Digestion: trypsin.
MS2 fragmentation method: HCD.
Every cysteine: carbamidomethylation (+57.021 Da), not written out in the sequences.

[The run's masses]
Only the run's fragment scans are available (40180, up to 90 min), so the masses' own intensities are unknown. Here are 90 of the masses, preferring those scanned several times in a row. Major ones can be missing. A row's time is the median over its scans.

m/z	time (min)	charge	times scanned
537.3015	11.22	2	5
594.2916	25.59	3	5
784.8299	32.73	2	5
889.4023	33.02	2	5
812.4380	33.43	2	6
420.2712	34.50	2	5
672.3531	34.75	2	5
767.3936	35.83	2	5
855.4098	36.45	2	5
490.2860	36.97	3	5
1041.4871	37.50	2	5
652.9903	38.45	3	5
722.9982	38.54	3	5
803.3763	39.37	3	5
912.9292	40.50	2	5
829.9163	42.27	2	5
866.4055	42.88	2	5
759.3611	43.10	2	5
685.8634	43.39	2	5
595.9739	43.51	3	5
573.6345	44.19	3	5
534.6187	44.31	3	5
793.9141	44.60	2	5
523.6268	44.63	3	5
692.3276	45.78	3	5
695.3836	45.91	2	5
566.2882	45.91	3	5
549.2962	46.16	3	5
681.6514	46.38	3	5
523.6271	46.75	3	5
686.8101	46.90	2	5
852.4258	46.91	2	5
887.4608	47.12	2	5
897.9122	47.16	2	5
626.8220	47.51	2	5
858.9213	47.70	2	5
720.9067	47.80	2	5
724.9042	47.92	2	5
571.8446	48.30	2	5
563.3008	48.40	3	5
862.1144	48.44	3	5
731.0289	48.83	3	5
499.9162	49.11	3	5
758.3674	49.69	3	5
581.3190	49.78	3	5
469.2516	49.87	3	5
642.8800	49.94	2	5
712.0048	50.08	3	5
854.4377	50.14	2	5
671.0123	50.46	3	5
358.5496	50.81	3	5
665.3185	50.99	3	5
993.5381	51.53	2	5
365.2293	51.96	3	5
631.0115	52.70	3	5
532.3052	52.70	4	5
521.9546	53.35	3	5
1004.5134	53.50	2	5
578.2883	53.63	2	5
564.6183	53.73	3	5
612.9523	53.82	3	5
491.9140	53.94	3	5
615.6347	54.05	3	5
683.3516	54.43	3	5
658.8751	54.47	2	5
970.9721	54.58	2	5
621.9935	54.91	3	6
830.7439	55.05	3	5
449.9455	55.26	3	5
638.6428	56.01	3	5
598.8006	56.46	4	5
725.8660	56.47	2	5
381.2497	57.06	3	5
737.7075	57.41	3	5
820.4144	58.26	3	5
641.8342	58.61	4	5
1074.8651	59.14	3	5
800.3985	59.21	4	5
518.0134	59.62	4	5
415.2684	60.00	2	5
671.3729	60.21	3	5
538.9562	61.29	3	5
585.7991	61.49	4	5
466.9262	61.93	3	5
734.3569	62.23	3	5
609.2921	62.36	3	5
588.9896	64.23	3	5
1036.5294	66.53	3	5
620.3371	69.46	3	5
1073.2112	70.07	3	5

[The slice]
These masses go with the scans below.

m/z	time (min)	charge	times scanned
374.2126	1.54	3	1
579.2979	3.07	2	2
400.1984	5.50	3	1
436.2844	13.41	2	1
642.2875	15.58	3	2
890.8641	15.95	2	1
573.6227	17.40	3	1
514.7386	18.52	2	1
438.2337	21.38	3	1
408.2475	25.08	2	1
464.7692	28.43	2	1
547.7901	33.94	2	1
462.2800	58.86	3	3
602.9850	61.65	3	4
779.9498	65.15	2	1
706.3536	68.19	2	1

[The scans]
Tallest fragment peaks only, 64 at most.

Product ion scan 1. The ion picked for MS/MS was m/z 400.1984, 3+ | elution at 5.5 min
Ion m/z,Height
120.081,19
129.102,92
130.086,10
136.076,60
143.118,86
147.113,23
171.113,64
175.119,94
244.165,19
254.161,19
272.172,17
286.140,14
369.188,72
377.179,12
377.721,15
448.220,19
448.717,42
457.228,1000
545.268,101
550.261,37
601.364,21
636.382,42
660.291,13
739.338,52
Fragment assignments:
y1 +R: 175.12
y3 +SD: 377.18
y4 +A: 448.22
y5 +P: 545.27
y6 +D: 660.29
y8++ +PR: 457.23
y10++ +AD: 550.26
b2 +VA: 171.11
b3 +D: 286.14
y8-NH3++: 448.72
a2: 143.12
int PR: 254.16
int DPR: 369.19
Proposed peptide: VADPRDPASDR
Certainty: 0.99

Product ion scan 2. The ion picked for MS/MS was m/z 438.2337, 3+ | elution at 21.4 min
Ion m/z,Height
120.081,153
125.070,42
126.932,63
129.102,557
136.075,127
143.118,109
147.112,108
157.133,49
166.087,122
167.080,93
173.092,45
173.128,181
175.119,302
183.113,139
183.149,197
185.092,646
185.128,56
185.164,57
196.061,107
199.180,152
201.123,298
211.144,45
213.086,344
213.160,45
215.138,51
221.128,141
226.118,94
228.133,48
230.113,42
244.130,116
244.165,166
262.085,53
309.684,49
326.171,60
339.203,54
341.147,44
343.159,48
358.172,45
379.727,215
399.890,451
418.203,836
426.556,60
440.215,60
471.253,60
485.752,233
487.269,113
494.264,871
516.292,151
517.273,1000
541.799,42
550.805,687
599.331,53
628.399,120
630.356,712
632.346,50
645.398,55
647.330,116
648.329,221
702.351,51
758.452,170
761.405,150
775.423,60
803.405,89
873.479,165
Fragment assignments:
y1 +R: 175.12
y3 +NE: 418.20
y4 +V: 517.27
y5 +L: 630.36
y6 +K: 758.45
y6++: 379.73
y7 +D: 873.48
y8++ +N: 494.26
y9++ +L: 550.81
y10++ +P: 599.33
y10+++: 399.89
b2 +DP: 213.09
b3 +L: 326.17
b4 +N: 440.22
y8-NH3++: 485.75
y9-H2O++: 541.80
a2: 185.09
int PL-CO: 183.15
int LV-CO: 185.16
int PL: 211.14
int LV: 213.16
int LN: 228.13
int DK: 244.13
int LND: 343.16
int NDK: 358.17
int LNDK: 471.25
Proposed peptide: DPLNDKLVNER
Certainty: 0.99

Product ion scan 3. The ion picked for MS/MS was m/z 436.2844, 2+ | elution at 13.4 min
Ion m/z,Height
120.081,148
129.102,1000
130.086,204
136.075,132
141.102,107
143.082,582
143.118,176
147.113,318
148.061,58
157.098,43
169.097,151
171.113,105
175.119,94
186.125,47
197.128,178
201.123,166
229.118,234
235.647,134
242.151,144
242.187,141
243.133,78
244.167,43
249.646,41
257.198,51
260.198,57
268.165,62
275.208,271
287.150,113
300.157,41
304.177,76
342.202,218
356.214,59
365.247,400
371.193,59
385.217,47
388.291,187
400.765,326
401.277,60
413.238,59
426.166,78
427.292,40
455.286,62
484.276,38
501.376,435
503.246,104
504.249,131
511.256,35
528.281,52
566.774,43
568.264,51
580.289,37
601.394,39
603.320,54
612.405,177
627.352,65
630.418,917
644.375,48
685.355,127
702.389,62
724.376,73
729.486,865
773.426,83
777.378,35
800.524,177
Fragment assignments:
y1 +K: 147.11
y2 +K: 275.21
y3 +I: 388.29
y4 +L: 501.38
y5 +E: 630.42
y6 +V: 729.49
y6++: 365.25
y7 +A: 800.52
y7++: 400.77
b2 +AA: 143.08
b3 +V: 242.15
b4 +E: 371.19
b5 +L: 484.28
y1-H2O: 129.10
y1-NH3: 130.09
y2-H2O: 257.20
y5-H2O: 612.41
int AV-CO: 143.12
int AV: 171.11
int VE-CO: 201.12
int VE: 229.12
int IK: 242.19
int EL: 243.13
int AVE: 300.16
int VEL: 342.20
int AVEL: 413.24
int VELI: 455.29
Proposed peptide: AAVELIKK
Certainty: 0.50
Competing matches: AAVELLKK, probability 0.50
Mass alone cannot separate the I and L versions.

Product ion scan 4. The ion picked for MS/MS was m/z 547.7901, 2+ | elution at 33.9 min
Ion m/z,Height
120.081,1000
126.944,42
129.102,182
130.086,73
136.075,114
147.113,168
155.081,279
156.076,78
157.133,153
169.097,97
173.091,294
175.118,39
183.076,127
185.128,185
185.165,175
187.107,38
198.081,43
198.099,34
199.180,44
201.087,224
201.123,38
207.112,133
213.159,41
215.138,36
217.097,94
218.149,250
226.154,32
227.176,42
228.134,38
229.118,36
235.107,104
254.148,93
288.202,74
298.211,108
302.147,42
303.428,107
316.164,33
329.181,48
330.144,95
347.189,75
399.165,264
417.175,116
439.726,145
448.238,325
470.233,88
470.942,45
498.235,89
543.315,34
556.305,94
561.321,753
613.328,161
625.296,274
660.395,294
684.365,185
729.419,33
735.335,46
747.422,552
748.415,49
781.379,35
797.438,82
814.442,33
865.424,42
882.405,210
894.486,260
Fragment assignments:
y1 +K: 147.11
y2 +A: 218.15
y3 +E: 347.19
y4 +T: 448.24
y5 +L: 561.32
y6 +V: 660.40
y7 +S: 747.42
y8 +F: 894.49
b2 +EA: 201.09
y1-H2O: 129.10
y1-NH3: 130.09
y2-NH3: 201.12
y3-H2O: 329.18
y5-H2O: 543.32
y7-H2O: 729.42
b2-H2O: 183.08
b3-H2O: 330.14
b4-H2O: 417.18
a2: 173.09
int SV-H2O: 169.10
int VL-CO: 185.17
int SV: 187.11
int FS-CO: 207.11
int VL: 213.16
int LT: 215.14
int FS-H2O: 217.10
int FS: 235.11
immonium F: 120.08
Proposed peptide: EAFSVLTEAK
Certainty: 0.99
Likely co-fragmented peptide: AILLAGPPGTGK (2+), giving b2 185.13, b3 298.21, y6 556.31, y7 613.33, y8 684.37

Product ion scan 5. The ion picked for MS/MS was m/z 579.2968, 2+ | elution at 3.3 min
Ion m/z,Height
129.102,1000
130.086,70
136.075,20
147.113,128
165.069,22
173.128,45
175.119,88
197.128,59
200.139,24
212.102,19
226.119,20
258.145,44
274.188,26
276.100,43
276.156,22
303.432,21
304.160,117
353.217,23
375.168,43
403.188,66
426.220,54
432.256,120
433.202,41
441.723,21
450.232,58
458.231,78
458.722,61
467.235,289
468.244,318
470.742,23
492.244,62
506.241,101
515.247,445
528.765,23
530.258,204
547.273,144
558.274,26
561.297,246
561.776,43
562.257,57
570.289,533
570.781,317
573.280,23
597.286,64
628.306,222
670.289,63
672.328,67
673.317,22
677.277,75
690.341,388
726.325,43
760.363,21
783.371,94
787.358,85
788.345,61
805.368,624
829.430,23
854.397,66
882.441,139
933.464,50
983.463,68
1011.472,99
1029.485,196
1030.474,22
Fragment assignments:
y1 +K: 147.11
y2 +E: 276.16
y3 +R: 432.26
y4 +E: 561.30
y5 +E: 690.34
y6 +D: 805.37
y6++: 403.19
y7 +K: 933.46
y7++: 467.24
b3 +(-17.03)-QLK: 353.22
b4 +D: 468.24
b5 +E: 597.29
b6 +E: 726.33
b7 +R: 882.44
b7++: 441.72
b8 +E: 1011.47
b8++: 506.24
y1-H2O: 129.10
y1-NH3: 130.09
y2-H2O: 258.15
y5-H2O: 672.33
y5-NH3: 673.32
y6-H2O: 787.36
y6-NH3: 788.35
y7-H2O++: 458.23
y7-NH3++: 458.72
b4-H2O: 450.23
b7-NH3++: 433.20
a2: 197.13
prec-H2O++: 570.29
prec-NH3++: 570.78
Proposed peptide: (-17.03)-QLKDEEREK
Certainty: 0.90

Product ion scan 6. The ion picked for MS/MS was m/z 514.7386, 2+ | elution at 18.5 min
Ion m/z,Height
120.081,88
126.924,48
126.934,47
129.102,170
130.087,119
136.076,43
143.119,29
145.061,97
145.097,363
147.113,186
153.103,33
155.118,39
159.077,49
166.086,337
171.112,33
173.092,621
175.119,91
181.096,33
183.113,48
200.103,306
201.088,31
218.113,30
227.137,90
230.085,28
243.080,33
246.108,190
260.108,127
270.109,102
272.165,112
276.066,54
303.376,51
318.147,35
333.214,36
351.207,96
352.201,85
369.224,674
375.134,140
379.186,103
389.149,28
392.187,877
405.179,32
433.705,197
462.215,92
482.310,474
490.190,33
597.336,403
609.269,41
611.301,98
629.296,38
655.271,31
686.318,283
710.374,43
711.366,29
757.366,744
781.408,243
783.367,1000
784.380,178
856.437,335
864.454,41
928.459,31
Fragment assignments:
y1 +K: 147.11
y3 +GF: 351.21
y5 +DY: 629.30
y6 +G: 686.32
y7 +P: 783.37
y7++: 392.19
b2 +SG: 145.06
b3 +T: 246.11
y1-H2O: 129.10
y1-NH3: 130.09
y8-H2O++: 433.71
y9-H2O++: 462.22
a3: 218.11
int PGD: 270.11
immonium F: 120.08
immonium Y: 136.08
Proposed peptide: SGTPGDYGFK
Certainty: 0.99
Likely co-fragmented peptide: TAVCDIPPR (2+), giving b2 173.09, y1 175.12, y3 369.22, y4 482.31, y5 597.34, y6 757.37, y7 856.44

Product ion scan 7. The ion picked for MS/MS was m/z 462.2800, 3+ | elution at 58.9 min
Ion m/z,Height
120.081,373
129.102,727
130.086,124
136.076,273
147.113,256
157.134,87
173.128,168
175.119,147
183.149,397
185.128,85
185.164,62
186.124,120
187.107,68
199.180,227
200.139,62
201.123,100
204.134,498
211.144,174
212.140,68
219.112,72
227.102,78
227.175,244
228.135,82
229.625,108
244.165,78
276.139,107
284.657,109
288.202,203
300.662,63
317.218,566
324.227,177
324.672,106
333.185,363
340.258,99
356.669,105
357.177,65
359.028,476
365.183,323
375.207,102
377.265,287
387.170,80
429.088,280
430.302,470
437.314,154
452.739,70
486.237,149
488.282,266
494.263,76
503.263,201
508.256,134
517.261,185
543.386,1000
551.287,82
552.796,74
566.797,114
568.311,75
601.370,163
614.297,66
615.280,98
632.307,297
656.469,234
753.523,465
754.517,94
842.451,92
Fragment assignments:
y1 +K: 147.11
y2 +G: 204.13
y3 +L: 317.22
y4 +L: 430.30
y5 +L: 543.39
y6 +I: 656.47
y7 +P: 753.52
y7++: 377.27
b2 +M(+15.99)K: 276.14
b3 +V: 375.21
b4 +Q: 503.26
b5 +E: 632.31
b6++ +P: 365.18
b7 +I: 842.45
y1-H2O: 129.10
y1-NH3: 130.09
y2-H2O: 186.12
y2-NH3: 187.11
b2-CH4SO: 212.14
b4-NH3: 486.24
b5-CH4SO: 568.31
b5-H2O: 614.30
b5-NH3: 615.28
b6-NH3++: 356.67
int PI-CO: 183.15
int IL-CO: 199.18
int VQ-CO: 200.14
int PI: 211.14
int EP: 227.10
int IL: 227.18
int VQ: 228.14
int PIL: 324.23
int ILL: 340.26
int VQE: 357.18
int PILL: 437.31
Proposed peptide: M(+15.99)KVQEPILLLGK
Certainty: 0.99

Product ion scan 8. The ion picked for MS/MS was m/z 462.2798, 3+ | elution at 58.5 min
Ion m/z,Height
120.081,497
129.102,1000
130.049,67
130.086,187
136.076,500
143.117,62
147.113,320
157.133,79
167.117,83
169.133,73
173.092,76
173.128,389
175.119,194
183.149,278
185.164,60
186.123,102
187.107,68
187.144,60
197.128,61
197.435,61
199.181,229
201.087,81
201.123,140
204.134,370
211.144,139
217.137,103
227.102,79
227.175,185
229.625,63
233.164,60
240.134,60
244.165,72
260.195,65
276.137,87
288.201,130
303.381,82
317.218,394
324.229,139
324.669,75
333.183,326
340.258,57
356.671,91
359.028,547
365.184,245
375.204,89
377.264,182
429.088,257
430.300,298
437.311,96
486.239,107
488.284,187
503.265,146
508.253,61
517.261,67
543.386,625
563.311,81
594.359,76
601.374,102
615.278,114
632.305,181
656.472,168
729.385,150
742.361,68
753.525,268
Same precursor as scan 7 and at about the same time. The peaks in common include scan 7's y1, y2, y3, y4, y5, y6, y7 and y7++.
Fragment assignments:
y1 +K: 147.11
y2 +G: 204.13
y3 +L: 317.22
y4 +L: 430.30
y5 +L: 543.39
y6 +I: 656.47
y7 +P: 753.53
y7++: 377.26
b2 +M(+15.99)K: 276.14
b3 +V: 375.20
b4 +Q: 503.27
b5 +E: 632.31
b6++ +P: 365.18
y1-H2O: 129.10
y1-NH3: 130.09
y2-H2O: 186.12
y2-NH3: 187.11
b4-NH3: 486.24
b5-NH3: 615.28
b6-NH3++: 356.67
int PIL: 324.23
int ILL: 340.26
int PILL: 437.31
Proposed peptide: M(+15.99)KVQEPILLLGK
Certainty: 0.99

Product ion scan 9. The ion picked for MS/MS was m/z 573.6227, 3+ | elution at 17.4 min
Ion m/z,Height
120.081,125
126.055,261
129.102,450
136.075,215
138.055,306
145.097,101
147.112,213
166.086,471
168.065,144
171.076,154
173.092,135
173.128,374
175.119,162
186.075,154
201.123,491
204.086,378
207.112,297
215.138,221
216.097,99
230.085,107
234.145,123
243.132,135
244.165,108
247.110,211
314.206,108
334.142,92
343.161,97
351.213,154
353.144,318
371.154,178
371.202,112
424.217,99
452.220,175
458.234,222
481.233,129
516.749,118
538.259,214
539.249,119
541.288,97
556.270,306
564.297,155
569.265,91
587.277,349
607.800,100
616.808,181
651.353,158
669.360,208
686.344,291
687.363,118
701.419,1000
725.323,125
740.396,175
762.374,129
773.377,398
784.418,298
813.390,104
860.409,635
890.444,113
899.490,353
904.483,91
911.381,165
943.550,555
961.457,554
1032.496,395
Fragment assignments:
y1 +K: 147.11
y2 +S: 234.15
y3 +H: 371.20
y4 +S: 458.23
y5 +E: 587.28
y6 +V: 686.34
y7 +S: 773.38
y8 +S: 860.41
y9 +T: 961.46
y9++: 481.23
y10 +A: 1032.50
y10++: 516.75
y12++ +SL: 616.81
b2 +QS: 216.10
b7: 687.36
y1-H2O: 129.10
y5-H2O: 569.27
y12-H2O++: 607.80
b4-NH3: 371.15
b6-H2O: 556.27
b7-H2O: 669.36
b8-H2O: 740.40
Proposed peptide: QSATVSLATSSVESHSK
Certainty: 0.99

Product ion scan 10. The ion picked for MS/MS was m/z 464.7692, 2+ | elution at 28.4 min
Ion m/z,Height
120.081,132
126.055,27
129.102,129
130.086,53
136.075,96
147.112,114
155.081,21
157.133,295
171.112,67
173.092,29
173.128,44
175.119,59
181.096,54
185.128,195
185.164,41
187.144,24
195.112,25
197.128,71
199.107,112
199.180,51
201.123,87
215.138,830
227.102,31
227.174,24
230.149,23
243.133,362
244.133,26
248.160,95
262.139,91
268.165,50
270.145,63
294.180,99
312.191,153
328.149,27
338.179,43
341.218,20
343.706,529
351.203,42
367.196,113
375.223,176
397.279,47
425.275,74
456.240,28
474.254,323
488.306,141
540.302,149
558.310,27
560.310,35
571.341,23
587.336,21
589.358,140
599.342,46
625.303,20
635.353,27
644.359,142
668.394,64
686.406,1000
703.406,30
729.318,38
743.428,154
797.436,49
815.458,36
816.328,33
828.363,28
Fragment assignments:
y1 +K: 147.11
y2 +D: 262.14
y3 +L: 375.22
y4 +I: 488.31
y5 +T: 589.36
y6 +P: 686.41
y6++: 343.71
b2 +LE: 243.13
y1-H2O: 129.10
y1-NH3: 130.09
y5-H2O: 571.34
y6-H2O: 668.39
y7-H2O: 797.44
a2: 215.14
a3: 312.19
int PT-CO: 171.11
int PT-H2O: 181.10
int PT: 199.11
int IL-CO: 199.18
int EP: 227.10
int IL: 227.17
int EPT: 328.15
int PTIL: 425.28
int PTILD: 540.30
Proposed peptide: LEPTILDK
Certainty: 0.99

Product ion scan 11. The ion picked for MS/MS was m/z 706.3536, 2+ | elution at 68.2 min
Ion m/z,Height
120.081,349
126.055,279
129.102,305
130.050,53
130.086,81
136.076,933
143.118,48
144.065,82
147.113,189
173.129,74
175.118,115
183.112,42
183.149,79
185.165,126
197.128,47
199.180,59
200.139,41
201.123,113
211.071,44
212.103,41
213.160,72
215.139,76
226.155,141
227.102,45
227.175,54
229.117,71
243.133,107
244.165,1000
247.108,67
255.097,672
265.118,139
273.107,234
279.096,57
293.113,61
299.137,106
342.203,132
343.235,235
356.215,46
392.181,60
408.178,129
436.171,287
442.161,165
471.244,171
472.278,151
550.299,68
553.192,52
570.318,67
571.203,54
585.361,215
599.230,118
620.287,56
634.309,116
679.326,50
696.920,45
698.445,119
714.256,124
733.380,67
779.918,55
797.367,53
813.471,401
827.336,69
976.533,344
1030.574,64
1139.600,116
Fragment assignments:
y1 +K: 147.11
y2 +P: 244.17
y3 +V: 343.24
y4 +E: 472.28
y5 +L: 585.36
y6 +I: 698.45
y7 +D: 813.47
y8 +Y: 976.53
y9 +Y: 1139.60
b1 +(+42.01)-T: 144.07
b2 +E: 273.11
b3 +Y: 436.17
b4 +Y: 599.23
b5 +D: 714.26
b6 +I: 827.34
y1-H2O: 129.10
y1-NH3: 130.09
y2-H2O: 226.16
b2-H2O: 255.10
a3: 408.18
int VP: 197.13
int IL-CO: 199.18
int DI-CO: 201.12
int LE-CO: 215.14
int IL: 227.18
int DI: 229.12
int LE: 243.13
int EY-CO: 265.12
int YD: 279.10
int EY: 293.11
int DIL: 342.20
int ILE: 356.22
int YDI: 392.18
int YYD: 442.16
int DILE: 471.24
int EYYD: 571.20
immonium Y: 136.08
Proposed peptide: (+42.01)-TEYYDILEVPK
Certainty: 0.99

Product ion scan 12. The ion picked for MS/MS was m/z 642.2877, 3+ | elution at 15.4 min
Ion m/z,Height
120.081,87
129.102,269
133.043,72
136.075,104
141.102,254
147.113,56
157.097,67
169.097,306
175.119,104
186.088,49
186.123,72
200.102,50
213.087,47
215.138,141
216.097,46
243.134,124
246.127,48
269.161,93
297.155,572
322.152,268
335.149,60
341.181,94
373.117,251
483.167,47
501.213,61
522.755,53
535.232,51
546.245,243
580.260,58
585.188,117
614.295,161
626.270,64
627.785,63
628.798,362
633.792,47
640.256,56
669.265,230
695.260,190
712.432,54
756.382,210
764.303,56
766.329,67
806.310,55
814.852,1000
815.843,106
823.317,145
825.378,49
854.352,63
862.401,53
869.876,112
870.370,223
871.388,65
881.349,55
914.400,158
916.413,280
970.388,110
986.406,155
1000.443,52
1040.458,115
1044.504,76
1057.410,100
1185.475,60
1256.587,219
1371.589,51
Fragment assignments:
y1 +R: 175.12
y2 +C: 335.15
y4 +PN: 546.25
y5++ +P: 322.15
y6 +L: 756.38
y7 +C: 916.41
y8 +K: 1044.50
y8++: 522.76
y10 +PD: 1256.59
y10++: 628.80
y13++ +PCD: 814.85
y15++ +AQ: 914.40
b2 +PA: 169.10
b3 +Q: 297.16
b6 +PCD: 669.27
b8 +PD: 881.35
y5-NH3: 626.27
y14-H2O++: 869.88
y14-NH3++: 870.37
a2: 141.10
a3: 269.16
int AQ: 200.10
int DP: 213.09
int PDK: 341.18
int PCD: 373.12
int PDKC: 501.21
int PDKCL: 614.30
immonium C(cam): 133.04
Proposed peptide: PAQPCDPDKCLPPNCR
Certainty: 0.99

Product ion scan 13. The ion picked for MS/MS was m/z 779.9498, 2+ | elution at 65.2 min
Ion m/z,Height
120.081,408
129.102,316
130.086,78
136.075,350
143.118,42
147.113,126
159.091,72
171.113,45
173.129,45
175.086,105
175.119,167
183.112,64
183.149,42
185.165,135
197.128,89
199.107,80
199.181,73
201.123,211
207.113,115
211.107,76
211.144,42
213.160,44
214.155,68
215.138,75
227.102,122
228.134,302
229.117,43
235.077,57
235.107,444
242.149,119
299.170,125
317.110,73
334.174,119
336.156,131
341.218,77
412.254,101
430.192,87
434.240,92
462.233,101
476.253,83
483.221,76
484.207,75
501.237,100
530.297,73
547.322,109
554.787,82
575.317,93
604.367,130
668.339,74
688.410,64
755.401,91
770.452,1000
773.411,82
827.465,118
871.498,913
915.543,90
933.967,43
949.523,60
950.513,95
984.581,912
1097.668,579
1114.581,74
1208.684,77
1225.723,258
Fragment assignments:
y1 +R: 175.12
y7: 770.45
y8 +T: 871.50
y9 +L: 984.58
y10 +L: 1097.67
y11 +Q: 1225.72
b2 +YA: 235.11
b3 +V: 334.17
b4 +Q: 462.23
b5 +L: 575.32
b6 +L: 688.41
y11-NH3: 1208.68
y11-H2O++: 604.37
a2: 207.11
a4: 434.24
a5: 547.32
int AV-CO: 143.12
int AV: 171.11
int LT-H2O: 197.13
int TP: 199.11
int QL-CO: 214.16
int LT: 215.14
int VQ: 228.13
int QL: 242.15
int AVQ: 299.17
int VQL: 341.22
int AVQL: 412.25
immonium Y: 136.08
Proposed peptide: YAVQLLTPSNLLAR
Certainty: 0.99

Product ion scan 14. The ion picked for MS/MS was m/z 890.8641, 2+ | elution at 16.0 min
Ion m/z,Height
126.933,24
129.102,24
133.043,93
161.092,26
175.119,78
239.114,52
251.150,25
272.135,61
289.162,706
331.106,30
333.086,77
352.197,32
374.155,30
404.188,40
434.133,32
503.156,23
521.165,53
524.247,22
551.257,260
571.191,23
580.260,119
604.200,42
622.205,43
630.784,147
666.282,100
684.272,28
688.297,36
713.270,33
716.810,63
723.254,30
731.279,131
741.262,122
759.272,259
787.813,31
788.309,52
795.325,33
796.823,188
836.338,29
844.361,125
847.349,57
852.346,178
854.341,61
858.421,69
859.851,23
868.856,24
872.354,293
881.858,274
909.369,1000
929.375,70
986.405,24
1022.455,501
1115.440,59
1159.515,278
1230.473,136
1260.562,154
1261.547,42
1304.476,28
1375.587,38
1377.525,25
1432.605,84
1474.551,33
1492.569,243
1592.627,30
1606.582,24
Fragment assignments:
y1 +R: 175.12
y2 +N: 289.16
y3 +D: 404.19
y4 +F: 551.26
y5 +D: 666.28
y6 +E: 795.33
y7 +G: 852.35
y8 +G: 909.37
y9 +L: 1022.46
y10 +H: 1159.52
y10++: 580.26
y11 +T: 1260.56
y11++: 630.78
y12 +D: 1375.59
y12++: 688.30
y13 +G: 1432.61
y13++: 716.81
y14 +C: 1592.63
y14++: 796.82
y15++ +T: 847.35
b5: 521.17
b6 +T: 622.21
b7 +H: 759.27
b8 +L: 872.35
b9 +G: 929.38
b10 +G: 986.41
b11 +E: 1115.44
b12 +D: 1230.47
b13 +F: 1377.53
b14 +D: 1492.57
y2-NH3: 272.14
y14-H2O++: 787.81
y14-NH3++: 788.31
b3-H2O: 331.11
b5-H2O: 503.16
b6-H2O: 604.20
b7-H2O: 741.26
b8-H2O: 854.34
b14-H2O: 1474.55
a2: 161.09
a7: 731.28
a8: 844.36
prec-H2O++: 881.86
int TH: 239.11
int HL: 251.15
int CGD: 333.09
int THL: 352.20
int TCGD: 434.13
immonium C(cam): 133.04
Proposed peptide: STCGDTHLGGEDFDNR
Certainty: 0.99

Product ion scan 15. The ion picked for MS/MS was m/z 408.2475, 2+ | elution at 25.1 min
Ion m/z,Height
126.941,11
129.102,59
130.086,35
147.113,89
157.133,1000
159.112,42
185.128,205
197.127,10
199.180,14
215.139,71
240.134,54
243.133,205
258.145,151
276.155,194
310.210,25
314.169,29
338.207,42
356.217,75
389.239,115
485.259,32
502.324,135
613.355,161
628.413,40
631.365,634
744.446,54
Fragment assignments:
y1 +K: 147.11
y2 +E: 276.16
y3 +I: 389.24
y4 +L: 502.32
y5 +E: 631.37
y6 +I: 744.45
b2 +AI: 185.13
b3 +E: 314.17
y1-H2O: 129.10
y1-NH3: 130.09
y2-H2O: 258.15
y5-H2O: 613.36
a2: 157.13
int IE-CO: 215.14
int IE: 243.13
int IEL-H2O: 338.21
int IEL: 356.22
int ELIE: 485.26
Proposed peptide: AIELIEK
Certainty: 0.55
Competing matches: ALEIIEK, probability 0.25; ALELLEK, probability 0.10; AIELLEK, probability 0.10
Mass alone cannot separate the I and L versions.

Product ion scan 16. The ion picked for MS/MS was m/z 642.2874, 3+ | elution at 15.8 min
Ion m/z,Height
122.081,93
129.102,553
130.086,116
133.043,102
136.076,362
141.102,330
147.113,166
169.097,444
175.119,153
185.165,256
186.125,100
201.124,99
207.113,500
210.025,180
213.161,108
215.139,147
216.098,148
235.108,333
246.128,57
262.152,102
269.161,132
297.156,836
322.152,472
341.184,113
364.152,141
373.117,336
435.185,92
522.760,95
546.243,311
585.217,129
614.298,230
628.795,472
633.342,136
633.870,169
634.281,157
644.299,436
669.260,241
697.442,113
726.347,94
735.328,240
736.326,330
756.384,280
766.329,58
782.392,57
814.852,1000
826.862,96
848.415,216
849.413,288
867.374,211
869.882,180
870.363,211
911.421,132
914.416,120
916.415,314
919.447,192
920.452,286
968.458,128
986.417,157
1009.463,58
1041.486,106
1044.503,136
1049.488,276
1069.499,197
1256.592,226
The same precursor as scan 12 and at about the same time. The peaks in common include that scan's y6, y7, y8, y8++, y10, y10++, y13++ and y15++.
Fragment assignments:
y1 +R: 175.12
y4 +PNC: 546.24
y5++ +P: 322.15
y6 +L: 756.38
y7 +C: 916.42
y8 +K: 1044.50
y8++: 522.76
y10 +PD: 1256.59
y10++: 628.80
y13++ +PCD: 814.85
y15++ +AQ: 914.42
b2 +PA: 169.10
b3 +Q: 297.16
b6 +PCD: 669.26
b7 +P: 766.33
y14-H2O++: 869.88
y14-NH3++: 870.36
b15-NH3++: 867.37
a2: 141.10
a3: 269.16
int PDK: 341.18
int PCD: 373.12
int PDKCL: 614.30
immonium C(cam): 133.04
Proposed peptide: PAQPCDPDKCLPPNCR
Certainty: 0.99

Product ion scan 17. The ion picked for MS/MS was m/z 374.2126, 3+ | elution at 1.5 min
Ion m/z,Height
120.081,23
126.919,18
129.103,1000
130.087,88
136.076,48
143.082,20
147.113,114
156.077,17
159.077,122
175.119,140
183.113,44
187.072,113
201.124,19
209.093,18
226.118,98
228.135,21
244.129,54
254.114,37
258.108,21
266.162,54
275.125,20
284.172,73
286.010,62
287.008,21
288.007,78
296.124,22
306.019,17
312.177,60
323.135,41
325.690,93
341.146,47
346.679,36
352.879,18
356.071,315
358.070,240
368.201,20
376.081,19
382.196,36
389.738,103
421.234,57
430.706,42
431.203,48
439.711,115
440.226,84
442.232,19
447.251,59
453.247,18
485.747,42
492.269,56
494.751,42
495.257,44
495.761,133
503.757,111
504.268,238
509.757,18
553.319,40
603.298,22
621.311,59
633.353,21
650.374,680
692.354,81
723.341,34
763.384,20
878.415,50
Fragment assignments:
y1 +R: 175.12
y2 +H: 312.18
y4 +IQ: 553.32
y5 +P: 650.37
y5++: 325.69
y6++ +K: 389.74
y7++ +D: 447.25
y8++ +N: 504.27
b2 +LN: 228.14
y5-NH3: 633.35
y8-NH3++: 495.76
b4-H2O: 453.25
Proposed peptide: LNDKPIQHR
Certainty: 0.99

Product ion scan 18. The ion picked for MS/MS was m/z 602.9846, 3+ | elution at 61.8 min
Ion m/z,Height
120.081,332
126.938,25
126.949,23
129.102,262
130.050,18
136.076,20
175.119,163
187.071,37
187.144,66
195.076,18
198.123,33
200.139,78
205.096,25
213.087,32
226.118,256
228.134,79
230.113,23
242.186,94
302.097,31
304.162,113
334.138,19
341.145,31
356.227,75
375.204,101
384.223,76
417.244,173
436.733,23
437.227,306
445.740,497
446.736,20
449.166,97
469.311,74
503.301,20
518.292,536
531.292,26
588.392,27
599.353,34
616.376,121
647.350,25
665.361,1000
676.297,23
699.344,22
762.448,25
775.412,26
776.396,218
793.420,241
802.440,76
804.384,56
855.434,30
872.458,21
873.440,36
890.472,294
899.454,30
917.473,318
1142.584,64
Fragment assignments:
y1 +R: 175.12
y2 +E: 304.16
y3 +I: 417.24
y4 +T: 518.29
y5 +F: 665.36
y6 +Q: 793.42
y7 +P: 890.47
y7++: 445.74
b2 +LK: 242.19
b3 +N: 356.23
b4 +I: 469.31
b5 +F: 616.38
b7 +GE: 802.44
b8 +D: 917.47
b10 +PQ: 1142.58
y5-H2O: 647.35
y6-H2O: 775.41
y6-NH3: 776.40
y7-H2O: 872.46
y7-NH3: 873.44
y7-H2O++: 436.73
y7-NH3++: 437.23
b5-NH3: 599.35
b8-H2O: 899.45
int GE: 187.07
int PQ-CO: 198.12
int NI-CO: 200.14
int FG: 205.10
int DP: 213.09
int PQ: 226.12
int NI: 228.13
int GED: 302.10
int FGE: 334.14
int DPQ: 341.15
int NIF: 375.20
int FGED: 449.17
int KNIF: 503.30
immonium F: 120.08
Proposed peptide: LKNIFGEDPQFTIER
Certainty: 0.50
Competing matches: LKNLFGEDPQFTIER, probability 0.50
Mass alone cannot separate the I and L versions.

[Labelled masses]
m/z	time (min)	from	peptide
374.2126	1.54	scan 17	LNDKPIQHR
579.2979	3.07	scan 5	(-17.03)-QLKDEEREK
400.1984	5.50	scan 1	VADPRDPASDR
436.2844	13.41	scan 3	AAVELIKK (I or L uncertain)
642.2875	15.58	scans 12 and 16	PAQPCDPDKCLPPNCR
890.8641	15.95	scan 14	STCGDTHLGGEDFDNR
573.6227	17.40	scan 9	QSATVSLATSSVESHSK
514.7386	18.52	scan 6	SGTPGDYGFK
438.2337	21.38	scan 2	DPLNDKLVNER
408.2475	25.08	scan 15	AIELIEK (I or L uncertain)
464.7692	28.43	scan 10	LEPTILDK
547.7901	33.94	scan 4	EAFSVLTEAK
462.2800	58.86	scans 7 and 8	M(+15.99)KVQEPILLLGK
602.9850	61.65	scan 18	LKNIFGEDPQFTIER (I or L uncertain)
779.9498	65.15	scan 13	YAVQLLTPSNLLAR
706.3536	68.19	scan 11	(+42.01)-TEYYDILEVPK